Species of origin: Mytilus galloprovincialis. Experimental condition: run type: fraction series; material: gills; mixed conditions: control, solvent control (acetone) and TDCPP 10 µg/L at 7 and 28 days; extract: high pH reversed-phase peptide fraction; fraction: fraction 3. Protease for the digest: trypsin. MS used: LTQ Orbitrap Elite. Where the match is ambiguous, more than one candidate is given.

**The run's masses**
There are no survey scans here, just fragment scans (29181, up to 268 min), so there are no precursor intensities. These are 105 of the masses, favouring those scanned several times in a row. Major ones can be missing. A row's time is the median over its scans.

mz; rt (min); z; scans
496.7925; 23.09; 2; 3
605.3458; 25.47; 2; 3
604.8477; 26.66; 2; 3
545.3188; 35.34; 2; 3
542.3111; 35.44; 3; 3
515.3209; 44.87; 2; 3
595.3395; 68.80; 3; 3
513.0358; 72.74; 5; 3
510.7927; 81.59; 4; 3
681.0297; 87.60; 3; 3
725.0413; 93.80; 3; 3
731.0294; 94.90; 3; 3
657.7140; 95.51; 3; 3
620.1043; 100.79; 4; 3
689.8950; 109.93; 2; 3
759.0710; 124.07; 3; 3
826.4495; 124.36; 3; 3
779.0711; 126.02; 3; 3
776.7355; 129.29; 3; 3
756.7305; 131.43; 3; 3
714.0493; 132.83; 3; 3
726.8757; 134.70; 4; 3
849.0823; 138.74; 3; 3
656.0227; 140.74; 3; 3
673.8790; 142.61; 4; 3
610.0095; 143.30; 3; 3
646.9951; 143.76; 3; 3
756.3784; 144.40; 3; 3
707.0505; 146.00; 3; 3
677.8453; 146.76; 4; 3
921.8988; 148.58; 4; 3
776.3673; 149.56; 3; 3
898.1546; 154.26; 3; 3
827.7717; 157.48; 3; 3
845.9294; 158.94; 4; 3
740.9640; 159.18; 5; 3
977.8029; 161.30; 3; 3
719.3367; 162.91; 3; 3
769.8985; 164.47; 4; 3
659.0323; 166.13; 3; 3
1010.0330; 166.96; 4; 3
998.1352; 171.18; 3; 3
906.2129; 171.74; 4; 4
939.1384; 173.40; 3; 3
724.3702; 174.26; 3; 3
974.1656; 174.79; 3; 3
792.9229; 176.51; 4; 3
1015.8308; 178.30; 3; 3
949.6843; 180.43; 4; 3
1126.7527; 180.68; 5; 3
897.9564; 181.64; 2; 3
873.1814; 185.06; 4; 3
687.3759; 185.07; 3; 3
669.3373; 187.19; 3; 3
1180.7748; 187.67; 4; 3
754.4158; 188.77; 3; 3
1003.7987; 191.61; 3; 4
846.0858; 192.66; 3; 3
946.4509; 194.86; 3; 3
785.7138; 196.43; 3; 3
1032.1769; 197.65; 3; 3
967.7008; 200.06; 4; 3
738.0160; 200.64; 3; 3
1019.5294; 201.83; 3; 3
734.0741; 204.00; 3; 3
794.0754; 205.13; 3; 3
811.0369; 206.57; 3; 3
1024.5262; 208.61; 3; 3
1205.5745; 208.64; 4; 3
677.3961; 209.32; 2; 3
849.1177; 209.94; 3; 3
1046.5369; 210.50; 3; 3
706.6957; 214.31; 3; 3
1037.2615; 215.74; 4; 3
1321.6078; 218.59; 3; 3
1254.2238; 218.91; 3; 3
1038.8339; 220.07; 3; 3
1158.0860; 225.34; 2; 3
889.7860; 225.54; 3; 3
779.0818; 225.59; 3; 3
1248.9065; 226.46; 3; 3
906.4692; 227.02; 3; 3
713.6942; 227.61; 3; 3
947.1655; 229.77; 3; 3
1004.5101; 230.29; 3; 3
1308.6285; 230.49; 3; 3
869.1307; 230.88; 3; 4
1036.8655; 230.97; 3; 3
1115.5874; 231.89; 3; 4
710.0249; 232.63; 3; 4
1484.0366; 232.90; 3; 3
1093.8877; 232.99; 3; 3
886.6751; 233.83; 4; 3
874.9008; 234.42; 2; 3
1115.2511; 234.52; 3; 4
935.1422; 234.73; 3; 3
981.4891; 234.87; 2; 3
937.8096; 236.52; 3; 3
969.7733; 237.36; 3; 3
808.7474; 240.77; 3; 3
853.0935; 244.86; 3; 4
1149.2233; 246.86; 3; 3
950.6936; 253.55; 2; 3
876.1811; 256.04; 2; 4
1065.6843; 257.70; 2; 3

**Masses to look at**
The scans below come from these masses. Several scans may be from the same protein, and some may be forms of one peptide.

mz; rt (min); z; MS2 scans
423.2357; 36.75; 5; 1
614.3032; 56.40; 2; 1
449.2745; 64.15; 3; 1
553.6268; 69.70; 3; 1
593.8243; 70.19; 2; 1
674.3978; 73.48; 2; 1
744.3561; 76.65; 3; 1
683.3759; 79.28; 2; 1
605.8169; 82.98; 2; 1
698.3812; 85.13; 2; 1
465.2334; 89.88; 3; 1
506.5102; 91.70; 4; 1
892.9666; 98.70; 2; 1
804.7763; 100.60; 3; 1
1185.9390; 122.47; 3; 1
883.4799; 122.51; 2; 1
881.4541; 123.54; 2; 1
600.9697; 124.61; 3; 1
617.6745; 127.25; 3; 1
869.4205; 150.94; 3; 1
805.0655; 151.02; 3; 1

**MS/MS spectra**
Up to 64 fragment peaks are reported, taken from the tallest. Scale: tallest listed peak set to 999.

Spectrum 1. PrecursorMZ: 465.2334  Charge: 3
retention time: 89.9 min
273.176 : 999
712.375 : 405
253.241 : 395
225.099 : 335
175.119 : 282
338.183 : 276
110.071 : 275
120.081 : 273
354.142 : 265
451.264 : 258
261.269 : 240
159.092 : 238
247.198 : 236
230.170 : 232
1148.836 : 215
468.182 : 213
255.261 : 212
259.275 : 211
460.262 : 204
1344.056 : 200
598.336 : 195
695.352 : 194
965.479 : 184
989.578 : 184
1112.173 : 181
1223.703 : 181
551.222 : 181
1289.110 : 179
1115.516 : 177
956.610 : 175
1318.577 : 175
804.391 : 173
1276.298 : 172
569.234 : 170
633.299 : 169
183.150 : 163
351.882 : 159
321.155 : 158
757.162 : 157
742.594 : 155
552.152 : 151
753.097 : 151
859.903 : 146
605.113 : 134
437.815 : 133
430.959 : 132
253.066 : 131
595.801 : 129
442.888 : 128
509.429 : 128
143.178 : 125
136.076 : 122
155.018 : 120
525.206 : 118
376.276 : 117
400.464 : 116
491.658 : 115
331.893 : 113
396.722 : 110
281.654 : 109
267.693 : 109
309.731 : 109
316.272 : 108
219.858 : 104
Top hit: SHENTLNFLYR (0.99)
Annotated peaks: 712.375 y5; 225.099 b2; 175.119 y1; 338.183 y2; 110.071 imm H; 120.081 imm F; 354.142 b3; 451.264 y3; 468.182 b4; 598.336 y4; 695.352 y5-NH3; 551.222 b5-H2O; 569.234 b5; 321.155 y2-NH3; 136.076 imm Y

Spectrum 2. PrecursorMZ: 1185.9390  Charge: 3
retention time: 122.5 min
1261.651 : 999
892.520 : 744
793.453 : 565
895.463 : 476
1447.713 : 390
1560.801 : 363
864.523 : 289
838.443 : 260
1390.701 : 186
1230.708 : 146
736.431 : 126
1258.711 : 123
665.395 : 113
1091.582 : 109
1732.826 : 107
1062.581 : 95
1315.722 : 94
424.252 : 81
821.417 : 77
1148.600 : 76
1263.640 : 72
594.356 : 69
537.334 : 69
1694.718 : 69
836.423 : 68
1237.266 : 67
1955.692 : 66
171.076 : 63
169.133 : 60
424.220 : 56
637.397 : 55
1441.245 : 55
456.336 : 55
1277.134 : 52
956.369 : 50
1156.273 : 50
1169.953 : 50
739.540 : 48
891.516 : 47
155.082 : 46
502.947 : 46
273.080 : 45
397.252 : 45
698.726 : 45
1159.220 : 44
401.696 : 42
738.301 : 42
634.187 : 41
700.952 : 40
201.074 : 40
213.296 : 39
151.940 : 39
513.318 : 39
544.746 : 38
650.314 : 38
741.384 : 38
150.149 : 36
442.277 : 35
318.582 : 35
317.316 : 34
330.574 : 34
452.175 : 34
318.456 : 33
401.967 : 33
Top hit: [+229.1629]-GHLGAAGVP[+15.9949]GPVGPEGPQGDIGEP[+15.9949]GPVGPP[+15.9949]GELGPR (0.70)
Annotated peaks: 1261.651 y13; 892.520 b8; 793.453 b7; 895.463 y9; 1447.713 y15; 1560.801 y16; 864.523 a8; 838.443 y8; 1390.701 y14; 1230.708 a12; 736.431 b6; 1258.711 b12; 665.395 b5; 1091.582 y11; 1732.826 y18; 1062.581 b10; 1315.722 b13; 424.252 b2; 821.417 y8-NH3; 1148.600 y12; 594.356 b4; 537.334 b3; 171.076 int. P[+15.9949]G; 424.220 int. P[+15.9949]GPVG; 637.397 a5; 155.082 int. GP; 741.384 y7; 442.277 y4

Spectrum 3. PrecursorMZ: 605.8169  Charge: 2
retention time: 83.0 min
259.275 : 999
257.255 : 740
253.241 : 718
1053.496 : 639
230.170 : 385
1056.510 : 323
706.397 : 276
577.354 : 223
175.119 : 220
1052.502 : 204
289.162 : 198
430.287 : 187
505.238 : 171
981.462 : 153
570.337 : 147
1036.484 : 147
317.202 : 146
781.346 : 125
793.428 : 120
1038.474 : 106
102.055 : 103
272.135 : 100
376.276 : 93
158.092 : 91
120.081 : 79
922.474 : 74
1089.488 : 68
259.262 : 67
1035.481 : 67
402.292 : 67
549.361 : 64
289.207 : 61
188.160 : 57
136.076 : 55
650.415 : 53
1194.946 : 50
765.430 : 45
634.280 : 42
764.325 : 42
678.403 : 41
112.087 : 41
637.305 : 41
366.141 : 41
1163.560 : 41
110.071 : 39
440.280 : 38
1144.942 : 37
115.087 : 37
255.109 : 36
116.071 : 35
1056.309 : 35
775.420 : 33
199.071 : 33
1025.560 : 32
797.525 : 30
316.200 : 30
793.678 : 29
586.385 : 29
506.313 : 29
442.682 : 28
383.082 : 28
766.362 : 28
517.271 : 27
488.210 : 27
Top hit: [+229.1629]-SLFESENR (0.99)
Annotated peaks: 230.170 cleaved tag; 706.397 b4; 577.354 b3; 175.119 y1; 289.162 y2; 430.287 b2; 505.238 y4; 317.202 b1; 781.346 y6; 793.428 b5; 102.055 imm E; 272.135 y2-NH3; 158.092 y1-NH3; 120.081 imm F; 922.474 b6; 402.292 a2; 549.361 a3; 289.207 a1; 765.430 a5; 634.280 y5; 764.325 y6-NH3; 678.403 a4; 112.087 imm R-NH3; 775.420 b5-H2O; 488.210 y4-NH3

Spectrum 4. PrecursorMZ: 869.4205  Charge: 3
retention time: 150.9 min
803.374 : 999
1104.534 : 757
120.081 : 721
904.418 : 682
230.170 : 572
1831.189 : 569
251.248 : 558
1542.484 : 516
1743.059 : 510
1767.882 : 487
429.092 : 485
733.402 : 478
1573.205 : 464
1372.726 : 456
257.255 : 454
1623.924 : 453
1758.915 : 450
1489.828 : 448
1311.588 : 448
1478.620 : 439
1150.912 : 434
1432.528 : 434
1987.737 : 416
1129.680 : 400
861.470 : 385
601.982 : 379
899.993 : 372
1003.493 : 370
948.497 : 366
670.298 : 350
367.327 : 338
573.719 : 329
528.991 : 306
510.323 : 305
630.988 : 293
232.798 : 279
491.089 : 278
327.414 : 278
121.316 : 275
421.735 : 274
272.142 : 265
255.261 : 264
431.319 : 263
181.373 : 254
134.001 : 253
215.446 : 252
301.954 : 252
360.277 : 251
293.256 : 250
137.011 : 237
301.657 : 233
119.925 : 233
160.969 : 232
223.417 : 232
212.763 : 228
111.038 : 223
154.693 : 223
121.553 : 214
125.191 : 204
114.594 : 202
Top hit: [+229.1629]-ASDNADTVTFMFESQNNEK[+229.1629] (0.90)
Annotated peaks: 803.374 b6; 1104.534 b9; 120.081 imm F; 904.418 b7; 230.170 cleaved tag; 733.402 y4; 861.470 y5; 1003.493 b8; 948.497 y6

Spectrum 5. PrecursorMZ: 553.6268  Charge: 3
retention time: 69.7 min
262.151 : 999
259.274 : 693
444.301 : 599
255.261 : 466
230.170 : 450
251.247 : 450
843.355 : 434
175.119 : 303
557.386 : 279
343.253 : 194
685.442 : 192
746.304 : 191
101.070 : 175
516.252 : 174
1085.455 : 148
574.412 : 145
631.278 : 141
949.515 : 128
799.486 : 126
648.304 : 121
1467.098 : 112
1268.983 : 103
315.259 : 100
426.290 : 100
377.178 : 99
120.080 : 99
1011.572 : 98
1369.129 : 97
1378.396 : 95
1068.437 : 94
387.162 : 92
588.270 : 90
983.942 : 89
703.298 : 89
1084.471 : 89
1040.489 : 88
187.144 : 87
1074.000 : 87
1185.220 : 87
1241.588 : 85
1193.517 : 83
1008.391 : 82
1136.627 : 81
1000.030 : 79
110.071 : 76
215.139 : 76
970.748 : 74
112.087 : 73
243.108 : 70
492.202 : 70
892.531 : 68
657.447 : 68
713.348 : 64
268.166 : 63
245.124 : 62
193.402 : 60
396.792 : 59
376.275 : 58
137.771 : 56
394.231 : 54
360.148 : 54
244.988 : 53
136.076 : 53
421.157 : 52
Top hit: [+229.1629]-LTIQNPDDRDSR (0.99)
Annotated peaks: 262.151 y2; 444.301 b2; 230.170 cleaved tag; 843.355 y7-NH3; 175.119 y1; 557.386 b3; 343.253 b1; 685.442 b4; 746.304 y6-NH3; 101.070 imm Q; 516.252 y4-NH3; 1085.455 y9-NH3; 631.278 y5-NH3; 799.486 b5; 648.304 y5; 315.259 a1; 426.290 b2-H2O; 377.178 y3; 1011.572 b7; 387.162 int. DDR; 1084.471 y9-H2O; 187.144 int. TI-CO; 215.139 int. TI; 112.087 imm R-NH3; 243.108 int. QN; 657.447 a4; 245.124 y2-NH3; 360.148 y3-NH3

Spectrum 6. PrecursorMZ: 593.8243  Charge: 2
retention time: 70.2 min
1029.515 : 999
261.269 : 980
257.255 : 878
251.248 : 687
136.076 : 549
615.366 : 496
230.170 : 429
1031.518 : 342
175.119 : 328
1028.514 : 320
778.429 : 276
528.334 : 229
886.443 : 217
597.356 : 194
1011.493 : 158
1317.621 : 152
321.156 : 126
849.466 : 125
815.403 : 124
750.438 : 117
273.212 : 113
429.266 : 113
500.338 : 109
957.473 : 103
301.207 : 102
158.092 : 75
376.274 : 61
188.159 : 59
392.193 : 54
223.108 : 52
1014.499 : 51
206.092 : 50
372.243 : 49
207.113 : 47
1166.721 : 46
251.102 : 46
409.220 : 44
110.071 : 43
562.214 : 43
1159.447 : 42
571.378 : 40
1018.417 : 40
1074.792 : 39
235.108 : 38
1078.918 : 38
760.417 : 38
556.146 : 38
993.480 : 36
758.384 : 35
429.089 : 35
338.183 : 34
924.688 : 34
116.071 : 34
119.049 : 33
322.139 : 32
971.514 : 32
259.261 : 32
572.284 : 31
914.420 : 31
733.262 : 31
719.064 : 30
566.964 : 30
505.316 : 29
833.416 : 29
Top hit: [+229.1629]-AAGVSYAYR (0.99)
Annotated peaks: 136.076 imm Y; 615.366 b5; 230.170 cleaved tag; 175.119 y1; 778.429 b6; 528.334 b4; 886.443 y8; 597.356 b5-H2O; 321.156 y2-NH3; 849.466 b7; 815.403 y7; 750.438 a6; 273.212 a1; 429.266 b3; 500.338 a4; 301.207 b1; 158.092 y1-NH3; 392.193 y3-NH3; 372.243 b2; 409.220 y3; 760.417 b6-H2O; 758.384 y6; 338.183 y2; 322.139 int. SYA; 572.284 y4

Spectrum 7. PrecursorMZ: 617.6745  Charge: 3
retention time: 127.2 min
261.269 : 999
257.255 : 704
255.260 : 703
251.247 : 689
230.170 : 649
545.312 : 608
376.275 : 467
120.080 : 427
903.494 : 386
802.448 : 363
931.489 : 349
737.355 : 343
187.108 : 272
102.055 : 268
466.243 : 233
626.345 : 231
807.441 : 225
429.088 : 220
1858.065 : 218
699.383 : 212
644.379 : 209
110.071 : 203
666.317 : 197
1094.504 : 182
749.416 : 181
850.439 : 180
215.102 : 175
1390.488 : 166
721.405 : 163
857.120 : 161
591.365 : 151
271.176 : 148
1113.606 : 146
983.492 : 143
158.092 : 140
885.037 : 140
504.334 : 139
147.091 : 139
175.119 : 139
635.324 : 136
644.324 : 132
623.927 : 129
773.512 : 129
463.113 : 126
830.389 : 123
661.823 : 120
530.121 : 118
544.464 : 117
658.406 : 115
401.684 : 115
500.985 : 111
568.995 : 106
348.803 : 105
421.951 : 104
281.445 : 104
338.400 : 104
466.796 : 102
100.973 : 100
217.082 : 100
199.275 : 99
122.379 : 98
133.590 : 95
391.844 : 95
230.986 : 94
Top hit: [+229.1629]-LSDVTGELSESQK[+229.1629] (0.99)
Annotated peaks: 230.170 cleaved tag; 545.312 b3; 376.275 y1; 903.494 y6-NH3; 802.448 b6; 931.489 b7; 102.055 imm E; 807.441 y5; 644.379 b4; 591.365 y3; 1113.606 b9-H2O; 504.334 y2

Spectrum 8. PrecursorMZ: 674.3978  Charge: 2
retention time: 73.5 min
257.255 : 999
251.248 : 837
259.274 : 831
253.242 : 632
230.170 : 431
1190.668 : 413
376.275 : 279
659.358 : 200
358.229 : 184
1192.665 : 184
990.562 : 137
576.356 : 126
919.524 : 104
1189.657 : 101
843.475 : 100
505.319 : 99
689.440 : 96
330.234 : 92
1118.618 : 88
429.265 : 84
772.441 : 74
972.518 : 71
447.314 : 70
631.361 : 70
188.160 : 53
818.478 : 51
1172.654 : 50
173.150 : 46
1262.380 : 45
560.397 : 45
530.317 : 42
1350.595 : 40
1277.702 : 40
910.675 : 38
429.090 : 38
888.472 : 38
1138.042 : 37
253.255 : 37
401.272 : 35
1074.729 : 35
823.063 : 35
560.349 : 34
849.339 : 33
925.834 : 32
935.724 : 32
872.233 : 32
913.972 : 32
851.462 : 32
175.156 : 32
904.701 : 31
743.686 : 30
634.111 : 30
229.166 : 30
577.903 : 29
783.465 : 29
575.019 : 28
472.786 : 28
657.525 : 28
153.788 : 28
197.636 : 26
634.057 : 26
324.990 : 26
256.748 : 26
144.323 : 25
Top hit: [+229.1629]-QATELAEK[+229.1629] (0.99)
Annotated peaks: 230.170 cleaved tag; 376.275 y1; 659.358 b4; 358.229 b1; 990.562 y7; 576.356 y3; 919.524 y6; 843.475 b6; 505.319 y2; 689.440 y4; 330.234 a1; 429.265 b2; 772.441 b5; 972.518 b7; 631.361 a4; 818.478 y5; 530.317 b3; 401.272 a2

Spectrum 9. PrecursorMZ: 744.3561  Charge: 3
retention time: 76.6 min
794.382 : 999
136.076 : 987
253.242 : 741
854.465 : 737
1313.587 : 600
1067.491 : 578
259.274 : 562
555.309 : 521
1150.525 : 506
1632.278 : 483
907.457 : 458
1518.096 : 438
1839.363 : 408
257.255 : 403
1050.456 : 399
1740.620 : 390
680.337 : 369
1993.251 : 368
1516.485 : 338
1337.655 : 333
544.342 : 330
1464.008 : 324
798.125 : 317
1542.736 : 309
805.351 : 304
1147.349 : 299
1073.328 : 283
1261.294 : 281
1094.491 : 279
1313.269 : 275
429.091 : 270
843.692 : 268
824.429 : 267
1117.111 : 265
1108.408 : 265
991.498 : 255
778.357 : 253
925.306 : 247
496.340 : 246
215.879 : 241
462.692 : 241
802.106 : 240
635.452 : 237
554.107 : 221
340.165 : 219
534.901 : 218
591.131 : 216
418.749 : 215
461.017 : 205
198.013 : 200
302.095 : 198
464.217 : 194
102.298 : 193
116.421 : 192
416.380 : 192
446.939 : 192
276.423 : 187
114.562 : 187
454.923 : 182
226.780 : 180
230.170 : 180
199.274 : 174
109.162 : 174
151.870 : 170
Top hit: [+229.1629]-RGEPGQYM[+15.9949]C[+57.0215]INENVYR (0.90)
Annotated peaks: 794.382 y6; 136.076 imm Y; 854.465 b6; 1313.587 y10-CH4SO; 1067.491 y8; 555.309 b3-NH3; 1150.525 y9-CH4SO; 907.457 y7; 1050.456 y8-NH3; 680.337 y5; 544.342 a3; 230.170 cleaved tag

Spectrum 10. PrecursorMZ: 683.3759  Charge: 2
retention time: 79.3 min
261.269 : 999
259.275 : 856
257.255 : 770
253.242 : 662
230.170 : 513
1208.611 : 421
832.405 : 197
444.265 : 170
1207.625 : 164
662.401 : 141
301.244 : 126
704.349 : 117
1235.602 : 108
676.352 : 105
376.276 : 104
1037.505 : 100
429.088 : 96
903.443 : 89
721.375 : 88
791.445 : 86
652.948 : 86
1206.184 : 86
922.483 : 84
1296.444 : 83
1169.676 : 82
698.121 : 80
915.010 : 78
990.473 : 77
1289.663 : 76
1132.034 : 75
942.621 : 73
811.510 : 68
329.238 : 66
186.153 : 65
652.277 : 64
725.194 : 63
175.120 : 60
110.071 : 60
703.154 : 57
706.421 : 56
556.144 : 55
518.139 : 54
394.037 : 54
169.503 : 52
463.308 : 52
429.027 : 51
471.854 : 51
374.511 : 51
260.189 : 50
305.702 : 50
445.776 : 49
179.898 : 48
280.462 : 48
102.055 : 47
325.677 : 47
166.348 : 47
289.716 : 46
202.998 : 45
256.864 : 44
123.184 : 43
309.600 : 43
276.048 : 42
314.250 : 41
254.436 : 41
Top hit: [+229.1629]-VDMEQASK[+229.1629] (0.99)
Annotated peaks: 230.170 cleaved tag; 832.405 b5; 444.265 b2; 662.401 y4; 301.244 a1; 704.349 b4; 676.352 a4; 376.276 y1; 1037.505 y7; 903.443 b6; 791.445 y5; 922.483 y6; 990.473 b7; 329.238 b1; 463.308 y2; 102.055 imm E

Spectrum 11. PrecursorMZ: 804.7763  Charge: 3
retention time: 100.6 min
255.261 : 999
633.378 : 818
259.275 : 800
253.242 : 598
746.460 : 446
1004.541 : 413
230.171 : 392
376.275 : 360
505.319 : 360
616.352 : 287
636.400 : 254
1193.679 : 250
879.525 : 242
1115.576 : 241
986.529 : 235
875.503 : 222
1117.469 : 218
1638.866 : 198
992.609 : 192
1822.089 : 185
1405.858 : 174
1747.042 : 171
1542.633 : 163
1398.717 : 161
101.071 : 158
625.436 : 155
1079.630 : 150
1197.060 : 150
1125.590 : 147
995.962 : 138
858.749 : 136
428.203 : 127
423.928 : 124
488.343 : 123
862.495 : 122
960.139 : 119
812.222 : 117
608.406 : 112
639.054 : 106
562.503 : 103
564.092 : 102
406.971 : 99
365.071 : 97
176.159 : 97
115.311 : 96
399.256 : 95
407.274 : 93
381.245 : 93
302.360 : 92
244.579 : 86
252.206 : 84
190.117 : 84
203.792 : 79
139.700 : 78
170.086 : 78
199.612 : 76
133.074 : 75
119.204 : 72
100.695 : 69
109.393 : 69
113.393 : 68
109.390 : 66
Top hit: [+229.1629]-GRPIPELSNSQEEIQEK[+229.1629] (0.99)
Annotated peaks: 633.378 y3; 746.460 y4; 1004.541 y6; 230.171 cleaved tag; 376.275 y1; 505.319 y2; 616.352 y3-NH3; 636.400 b4-NH3; 1193.679 b9; 879.525 b6; 1115.576 y7-NH3; 986.529 y6-H2O; 875.503 y5; 992.609 b7; 101.071 imm Q; 1079.630 b8; 862.495 b6-NH3

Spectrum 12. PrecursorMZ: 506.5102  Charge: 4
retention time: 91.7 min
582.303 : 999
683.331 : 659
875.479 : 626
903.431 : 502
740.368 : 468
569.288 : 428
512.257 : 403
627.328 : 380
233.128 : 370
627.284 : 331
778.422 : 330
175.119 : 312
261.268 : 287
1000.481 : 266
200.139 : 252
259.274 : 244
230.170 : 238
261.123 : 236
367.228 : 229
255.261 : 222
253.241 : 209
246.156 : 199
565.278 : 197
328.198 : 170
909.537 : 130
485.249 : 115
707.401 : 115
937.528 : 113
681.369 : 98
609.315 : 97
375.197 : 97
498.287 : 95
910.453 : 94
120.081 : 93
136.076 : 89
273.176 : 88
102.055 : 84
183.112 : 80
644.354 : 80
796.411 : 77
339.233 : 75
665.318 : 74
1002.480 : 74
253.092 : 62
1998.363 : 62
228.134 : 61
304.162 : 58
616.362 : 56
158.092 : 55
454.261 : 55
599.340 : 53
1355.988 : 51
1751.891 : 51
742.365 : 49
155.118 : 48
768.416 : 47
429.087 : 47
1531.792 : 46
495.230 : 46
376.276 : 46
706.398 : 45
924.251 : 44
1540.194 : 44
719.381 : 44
Top hit: [+229.1629]-HSDNINLPYLDHEAR (0.99)
Annotated peaks: 683.331 b4; 903.431 y7; 740.368 y6; 569.288 b3; 512.257 y4; 627.284 y5; 175.119 y1; 1000.481 y8; 230.170 cleaved tag; 367.228 b1; 246.156 y2; 375.197 y3; 910.453 b6; 136.076 imm Y; 102.055 imm E; 796.411 b5; 339.233 a1; 665.318 b4-H2O; 158.092 y1-NH3; 454.261 b2; 768.416 a5; 495.230 y4-NH3

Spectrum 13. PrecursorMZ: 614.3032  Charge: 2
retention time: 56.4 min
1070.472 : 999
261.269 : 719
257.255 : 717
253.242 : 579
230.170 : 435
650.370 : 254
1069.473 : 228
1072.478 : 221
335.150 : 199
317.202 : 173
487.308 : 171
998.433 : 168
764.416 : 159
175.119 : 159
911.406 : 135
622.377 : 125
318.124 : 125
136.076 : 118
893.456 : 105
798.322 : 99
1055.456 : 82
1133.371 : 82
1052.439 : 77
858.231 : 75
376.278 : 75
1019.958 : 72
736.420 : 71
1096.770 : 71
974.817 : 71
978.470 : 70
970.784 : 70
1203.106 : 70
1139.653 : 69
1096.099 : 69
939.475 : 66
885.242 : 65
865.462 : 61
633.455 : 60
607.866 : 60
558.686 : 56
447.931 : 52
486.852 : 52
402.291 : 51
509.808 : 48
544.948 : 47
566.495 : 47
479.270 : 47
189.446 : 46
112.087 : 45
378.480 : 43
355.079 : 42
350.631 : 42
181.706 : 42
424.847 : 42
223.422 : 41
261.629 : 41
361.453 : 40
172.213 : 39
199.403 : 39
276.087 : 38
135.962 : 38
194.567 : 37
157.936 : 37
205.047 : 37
Top hit: [+229.1629]-SIGYNEC[+57.0215]R (0.99)
Annotated peaks: 230.170 cleaved tag; 650.370 b4; 335.150 y2; 317.202 b1; 487.308 b3; 764.416 b5; 175.119 y1; 911.406 y7; 622.377 a4; 318.124 y2-NH3; 136.076 imm Y; 893.456 b6; 798.322 y6; 736.420 a5; 865.462 a6; 402.291 a2; 112.087 imm R-NH3

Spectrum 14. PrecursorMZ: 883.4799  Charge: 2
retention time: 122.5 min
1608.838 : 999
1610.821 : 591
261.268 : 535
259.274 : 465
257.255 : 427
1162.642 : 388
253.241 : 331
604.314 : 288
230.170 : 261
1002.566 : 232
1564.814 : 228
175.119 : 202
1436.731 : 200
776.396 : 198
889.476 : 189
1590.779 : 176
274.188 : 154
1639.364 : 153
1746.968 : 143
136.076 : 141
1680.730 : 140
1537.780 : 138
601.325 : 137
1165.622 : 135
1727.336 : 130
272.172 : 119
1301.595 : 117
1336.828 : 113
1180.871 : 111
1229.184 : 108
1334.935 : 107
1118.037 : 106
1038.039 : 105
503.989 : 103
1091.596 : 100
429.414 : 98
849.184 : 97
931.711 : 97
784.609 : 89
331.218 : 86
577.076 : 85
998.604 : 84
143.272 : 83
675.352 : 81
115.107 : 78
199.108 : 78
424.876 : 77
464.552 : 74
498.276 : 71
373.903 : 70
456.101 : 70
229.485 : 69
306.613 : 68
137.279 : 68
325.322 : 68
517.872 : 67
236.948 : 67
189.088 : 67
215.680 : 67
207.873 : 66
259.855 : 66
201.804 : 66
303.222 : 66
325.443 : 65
Top hit: [+229.1629]-TASDATILYPTEVR (0.99)
Annotated peaks: 1162.642 y10; 604.314 b4; 230.170 cleaved tag; 1002.566 b8; 175.119 y1; 776.396 b6; 889.476 b7; 274.188 y2; 136.076 imm Y; 601.325 y5; 1165.622 b9; 1091.596 y9; 331.218 b1; 675.352 b5; 303.222 a1

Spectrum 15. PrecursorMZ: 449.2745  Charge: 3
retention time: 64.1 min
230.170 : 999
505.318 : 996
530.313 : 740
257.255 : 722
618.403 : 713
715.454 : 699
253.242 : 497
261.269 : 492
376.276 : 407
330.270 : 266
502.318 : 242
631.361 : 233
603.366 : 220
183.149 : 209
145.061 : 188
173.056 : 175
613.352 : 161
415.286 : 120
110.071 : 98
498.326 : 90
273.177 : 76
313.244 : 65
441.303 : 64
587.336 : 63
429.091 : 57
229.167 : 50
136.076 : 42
Top hit: DGK[+229.1629]TPIEK[+229.1629] (0.99)
Annotated peaks: 230.170 cleaved tag; 505.318 y2; 530.313 b3; 618.403 y3; 715.454 y4; 376.276 y1; 502.318 a3; 631.361 b4; 603.366 a4; 145.061 a2; 173.056 b2; 613.352 b4-H2O; 415.286 int. GK[+229.1629]

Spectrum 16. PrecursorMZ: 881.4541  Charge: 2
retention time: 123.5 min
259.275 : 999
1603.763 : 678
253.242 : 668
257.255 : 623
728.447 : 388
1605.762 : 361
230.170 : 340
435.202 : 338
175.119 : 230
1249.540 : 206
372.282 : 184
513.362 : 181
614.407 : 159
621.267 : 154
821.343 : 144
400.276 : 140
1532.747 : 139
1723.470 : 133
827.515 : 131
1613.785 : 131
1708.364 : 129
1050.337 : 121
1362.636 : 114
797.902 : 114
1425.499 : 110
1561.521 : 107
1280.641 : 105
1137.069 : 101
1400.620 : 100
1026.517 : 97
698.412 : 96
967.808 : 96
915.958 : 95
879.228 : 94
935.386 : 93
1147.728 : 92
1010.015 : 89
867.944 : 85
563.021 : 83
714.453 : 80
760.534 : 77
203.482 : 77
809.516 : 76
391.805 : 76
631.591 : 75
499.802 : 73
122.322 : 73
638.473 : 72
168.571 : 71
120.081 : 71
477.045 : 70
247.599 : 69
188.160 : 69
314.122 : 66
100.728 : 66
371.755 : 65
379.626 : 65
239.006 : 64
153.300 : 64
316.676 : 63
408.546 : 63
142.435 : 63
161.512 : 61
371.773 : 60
Top hit: [+229.1629]-GLLTNVNAEADMER (0.99)
Annotated peaks: 728.447 b5; 230.170 cleaved tag; 435.202 y3; 175.119 y1; 1249.540 y11; 372.282 a2; 513.362 b3; 614.407 b4; 621.267 y5; 821.343 y7; 400.276 b2; 827.515 b6; 1362.636 y12; 935.386 y8; 809.516 b6-H2O

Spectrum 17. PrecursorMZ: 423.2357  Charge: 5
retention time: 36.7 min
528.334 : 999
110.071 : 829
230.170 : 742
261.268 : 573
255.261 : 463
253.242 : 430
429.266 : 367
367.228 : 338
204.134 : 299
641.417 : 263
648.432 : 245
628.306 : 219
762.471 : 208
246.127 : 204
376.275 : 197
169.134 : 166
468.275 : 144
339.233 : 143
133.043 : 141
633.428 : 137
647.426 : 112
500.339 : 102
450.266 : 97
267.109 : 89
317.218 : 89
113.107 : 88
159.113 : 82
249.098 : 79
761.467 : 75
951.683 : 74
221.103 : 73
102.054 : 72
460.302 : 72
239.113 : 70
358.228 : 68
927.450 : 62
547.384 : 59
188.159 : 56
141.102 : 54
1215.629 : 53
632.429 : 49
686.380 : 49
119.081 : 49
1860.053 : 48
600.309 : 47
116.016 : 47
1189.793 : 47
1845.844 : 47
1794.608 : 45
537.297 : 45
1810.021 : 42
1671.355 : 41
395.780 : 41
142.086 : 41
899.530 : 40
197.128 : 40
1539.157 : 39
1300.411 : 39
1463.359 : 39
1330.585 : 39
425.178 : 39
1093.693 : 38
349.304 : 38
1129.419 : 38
Top hit: [+229.1629]-HTC[+57.0215]IADEHEGK[+229.1629]K[+229.1629] (0.99)
Annotated peaks: 110.071 imm H; 230.170 cleaved tag; 367.228 b1; 628.306 b3; 376.275 y1; 468.275 b2; 339.233 a1; 133.043 imm C(cam); 450.266 b2-H2O; 102.054 imm E; 460.302 y4++; 927.450 b6; 686.380 y8++; 600.309 a3; 395.780 y3++

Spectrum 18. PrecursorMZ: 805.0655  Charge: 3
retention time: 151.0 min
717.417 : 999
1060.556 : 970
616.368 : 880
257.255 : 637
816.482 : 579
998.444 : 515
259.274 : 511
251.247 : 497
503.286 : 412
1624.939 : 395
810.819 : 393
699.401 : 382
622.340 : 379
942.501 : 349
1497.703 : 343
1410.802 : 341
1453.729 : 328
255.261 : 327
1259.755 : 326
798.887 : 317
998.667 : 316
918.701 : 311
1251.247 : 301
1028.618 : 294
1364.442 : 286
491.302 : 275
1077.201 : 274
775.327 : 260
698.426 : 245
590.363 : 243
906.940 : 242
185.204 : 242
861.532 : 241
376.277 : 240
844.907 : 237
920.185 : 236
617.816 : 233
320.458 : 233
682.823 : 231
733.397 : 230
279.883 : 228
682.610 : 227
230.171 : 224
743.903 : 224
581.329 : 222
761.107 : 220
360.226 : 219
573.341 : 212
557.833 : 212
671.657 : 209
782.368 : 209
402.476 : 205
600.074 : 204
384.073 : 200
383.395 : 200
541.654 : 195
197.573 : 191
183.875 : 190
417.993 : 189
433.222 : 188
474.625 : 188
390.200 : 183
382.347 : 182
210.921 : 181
Top hit: [+229.1629]-C[+57.0215]LLTVEDQNISEC[+57.0215]MDK[+229.1629] (0.99)
Annotated peaks: 717.417 b4; 1060.556 b7; 616.368 b3; 816.482 b5; 998.444 y6; 503.286 b2; 699.401 b4-H2O; 622.340 y3; 491.302 y2; 376.277 y1; 230.171 cleaved tag; 782.368 y4; 390.200 b1

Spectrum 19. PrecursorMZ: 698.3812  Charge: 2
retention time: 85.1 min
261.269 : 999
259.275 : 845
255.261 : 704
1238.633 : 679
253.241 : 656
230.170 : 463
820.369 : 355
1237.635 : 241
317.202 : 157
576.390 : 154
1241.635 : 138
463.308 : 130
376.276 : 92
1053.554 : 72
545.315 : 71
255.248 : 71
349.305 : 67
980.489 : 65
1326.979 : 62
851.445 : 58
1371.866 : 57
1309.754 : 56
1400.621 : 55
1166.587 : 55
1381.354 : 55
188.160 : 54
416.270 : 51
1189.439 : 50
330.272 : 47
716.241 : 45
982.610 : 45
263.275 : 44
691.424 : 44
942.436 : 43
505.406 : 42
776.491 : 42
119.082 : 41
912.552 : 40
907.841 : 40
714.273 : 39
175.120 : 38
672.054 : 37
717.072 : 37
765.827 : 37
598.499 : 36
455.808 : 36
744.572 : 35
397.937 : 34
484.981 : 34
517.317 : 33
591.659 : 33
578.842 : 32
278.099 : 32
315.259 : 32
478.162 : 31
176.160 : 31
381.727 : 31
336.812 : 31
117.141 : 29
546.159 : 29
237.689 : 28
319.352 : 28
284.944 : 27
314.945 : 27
Top hit: [+229.1629]-SVEC[+57.0215]DLSK[+229.1629] (0.99)
Annotated peaks: 230.170 cleaved tag; 820.369 b5; 317.202 b1; 576.390 y3; 463.308 y2; 376.276 y1; 545.315 b3; 980.489 y6; 851.445 y5; 416.270 b2; 691.424 y4; 517.317 a3

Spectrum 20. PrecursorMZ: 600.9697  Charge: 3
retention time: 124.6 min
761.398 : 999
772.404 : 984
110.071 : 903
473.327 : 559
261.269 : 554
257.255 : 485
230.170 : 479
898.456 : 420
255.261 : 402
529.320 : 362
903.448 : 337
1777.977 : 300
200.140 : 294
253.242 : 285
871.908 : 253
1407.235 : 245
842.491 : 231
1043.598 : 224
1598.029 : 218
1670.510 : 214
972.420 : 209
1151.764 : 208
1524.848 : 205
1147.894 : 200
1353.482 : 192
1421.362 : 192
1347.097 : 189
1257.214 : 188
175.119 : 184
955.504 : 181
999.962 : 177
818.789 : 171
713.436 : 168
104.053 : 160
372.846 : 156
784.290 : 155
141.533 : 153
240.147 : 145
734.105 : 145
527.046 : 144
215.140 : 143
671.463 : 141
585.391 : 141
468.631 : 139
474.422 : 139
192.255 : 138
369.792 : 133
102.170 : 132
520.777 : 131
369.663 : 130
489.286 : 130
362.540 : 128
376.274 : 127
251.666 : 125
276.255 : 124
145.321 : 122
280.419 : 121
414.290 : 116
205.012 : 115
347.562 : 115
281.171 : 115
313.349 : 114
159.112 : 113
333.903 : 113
Top hit: [+229.1629]-ALDQDMHC[+57.0215]IEALR (0.99)
Annotated peaks: 761.398 y6; 772.404 b5; 110.071 imm H; 230.170 cleaved tag; 898.456 y7; 529.320 b3; 903.448 b6; 175.119 y1; 104.053 imm M; 414.290 b2

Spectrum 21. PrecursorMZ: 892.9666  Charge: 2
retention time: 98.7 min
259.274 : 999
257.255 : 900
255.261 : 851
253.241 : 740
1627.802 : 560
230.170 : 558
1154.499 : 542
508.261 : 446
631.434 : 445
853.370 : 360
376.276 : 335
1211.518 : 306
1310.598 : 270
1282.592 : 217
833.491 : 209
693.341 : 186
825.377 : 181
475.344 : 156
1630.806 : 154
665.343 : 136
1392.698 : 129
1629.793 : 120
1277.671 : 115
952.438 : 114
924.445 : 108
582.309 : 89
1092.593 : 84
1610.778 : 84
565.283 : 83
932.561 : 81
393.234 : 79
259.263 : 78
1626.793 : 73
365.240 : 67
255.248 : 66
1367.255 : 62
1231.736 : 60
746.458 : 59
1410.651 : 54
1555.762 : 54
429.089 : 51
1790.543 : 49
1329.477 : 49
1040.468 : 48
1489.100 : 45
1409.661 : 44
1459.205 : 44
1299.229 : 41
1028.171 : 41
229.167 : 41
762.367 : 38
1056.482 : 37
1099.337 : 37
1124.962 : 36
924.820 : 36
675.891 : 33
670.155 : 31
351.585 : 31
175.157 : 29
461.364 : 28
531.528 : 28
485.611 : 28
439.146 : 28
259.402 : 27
Top hit: [+229.1629]-YDGQC[+57.0215]VSDGVVK[+229.1629] (0.99)
Annotated peaks: 230.170 cleaved tag; 1154.499 b8; 508.261 b2; 631.434 y4; 853.370 b5; 376.276 y1; 1211.518 b9; 1310.598 b10; 1282.592 a10; 833.491 y6; 693.341 b4; 825.377 a5; 475.344 y2; 665.343 a4; 1392.698 y11; 1277.671 y10; 952.438 b6; 924.445 a6; 1092.593 y8; 565.283 b3; 932.561 y7; 393.234 b1; 365.240 a1; 746.458 y5; 1409.661 b11

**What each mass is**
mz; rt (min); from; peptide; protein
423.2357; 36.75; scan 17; [+229.1629]-HTC[+57.0215]IADEHEGK[+229.1629]K[+229.1629]; Uncharacterized protein (A0A8B6EA84)
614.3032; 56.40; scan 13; [+229.1629]-SIGYNEC[+57.0215]R; Uncharacterized protein (A0A8B6EA84)
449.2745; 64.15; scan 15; DGK[+229.1629]TPIEK[+229.1629]; EF-hand domain-containing protein (A0A8B6GZJ6)
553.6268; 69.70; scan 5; [+229.1629]-LTIQNPDDRDSR; Contactin 1 (A0A8B6E9I2)
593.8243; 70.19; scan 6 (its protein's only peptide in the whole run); [+229.1629]-AAGVSYAYR; Collagen, type V/XI/XXIV/XXVII, alpha (A0A8B6G747) (rests on one peptide)
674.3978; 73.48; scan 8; [+229.1629]-QATELAEK[+229.1629]; FHA domain-containing protein (A0A8B6FS94)
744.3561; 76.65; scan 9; [+229.1629]-RGEPGQYM[+15.9949]C[+57.0215]INENVYR; Uncharacterized protein (A0A8B6EA84)
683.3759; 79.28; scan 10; [+229.1629]-VDMEQASK[+229.1629]; FHA domain-containing protein (A0A8B6FS94)
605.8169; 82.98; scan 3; [+229.1629]-SLFESENR; FHA domain-containing protein (A0A8B6FS94)
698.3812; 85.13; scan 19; [+229.1629]-SVEC[+57.0215]DLSK[+229.1629]; FHA domain-containing protein (A0A8B6FS94)
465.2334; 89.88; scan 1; SHENTLNFLYR; EF-hand domain-containing protein (A0A8B6GZJ6)
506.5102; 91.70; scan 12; [+229.1629]-HSDNINLPYLDHEAR; Ciliary microtubule inner protein 2C (A0A8B6CXZ8)
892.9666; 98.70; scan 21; [+229.1629]-YDGQC[+57.0215]VSDGVVK[+229.1629]; Uncharacterized protein (A0A8B6EA84)
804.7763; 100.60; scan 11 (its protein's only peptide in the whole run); [+229.1629]-GRPIPELSNSQEEIQEK[+229.1629]; Muscle-specific i protein isoform (A0A3R5Q2Z3) (rests on one peptide)
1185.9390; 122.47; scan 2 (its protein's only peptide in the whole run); [+229.1629]-GHLGAAGVP[+15.9949]GPVGPEGPQGDIGEP[+15.9949]GPVGPP[+15.9949]GELGPR (uncertain); Collagen, type V/XI/XXIV/XXVII, alpha (A0A8B6G747), if the peptide is right (rests on one peptide)
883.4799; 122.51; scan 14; [+229.1629]-TASDATILYPTEVR; Contactin 1 (A0A8B6E9I2)
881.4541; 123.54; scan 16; [+229.1629]-GLLTNVNAEADMER; FHA domain-containing protein (A0A8B6FS94)
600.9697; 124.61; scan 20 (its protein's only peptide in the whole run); [+229.1629]-ALDQDMHC[+57.0215]IEALR; Tetratricopeptide repeat protein 21B (A0A8B6C4R0) (rests on one peptide)
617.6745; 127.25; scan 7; [+229.1629]-LSDVTGELSESQK[+229.1629]; FHA domain-containing protein (A0A8B6FS94)
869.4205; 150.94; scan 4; [+229.1629]-ASDNADTVTFMFESQNNEK[+229.1629]; DNA sliding clamp PCNA (A0A8B6DWP9)
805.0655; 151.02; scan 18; [+229.1629]-C[+57.0215]LLTVEDQNISEC[+57.0215]MDK[+229.1629]; Uncharacterized protein (A0A8B6EA84)

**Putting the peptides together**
- Scans 1 and 15: 2 peptides of EF-hand domain-containing protein (MGAL_10B070001, A0A8B6GZJ6). These scans cover residues 86-96 and 119-126 of its 156 residues.
- Scans 3, 7, 8, 10, 16 and 19: 6 peptides of FHA domain-containing protein (MGAL_10B009428, A0A8B6FS94). These scans cover residues 505-512, 952-964, 1004-1011, 1148-1161, 1252-1259 and 1364-1371 of its 1391 residues.
- Scans 5 and 14: 2 peptides of Contactin 1 (MGAL_10B010122, A0A8B6E9I2). These scans cover residues 255-266 and 1136-1149 of its 1277 residues.
- Scans 9, 13, 17, 18 and 21: 5 peptides of Uncharacterized protein (MGAL_10B061575, A0A8B6EA84). These scans cover residues 28-43, 71-82, 178-193, 202-213 and 304-311 of its 314 residues.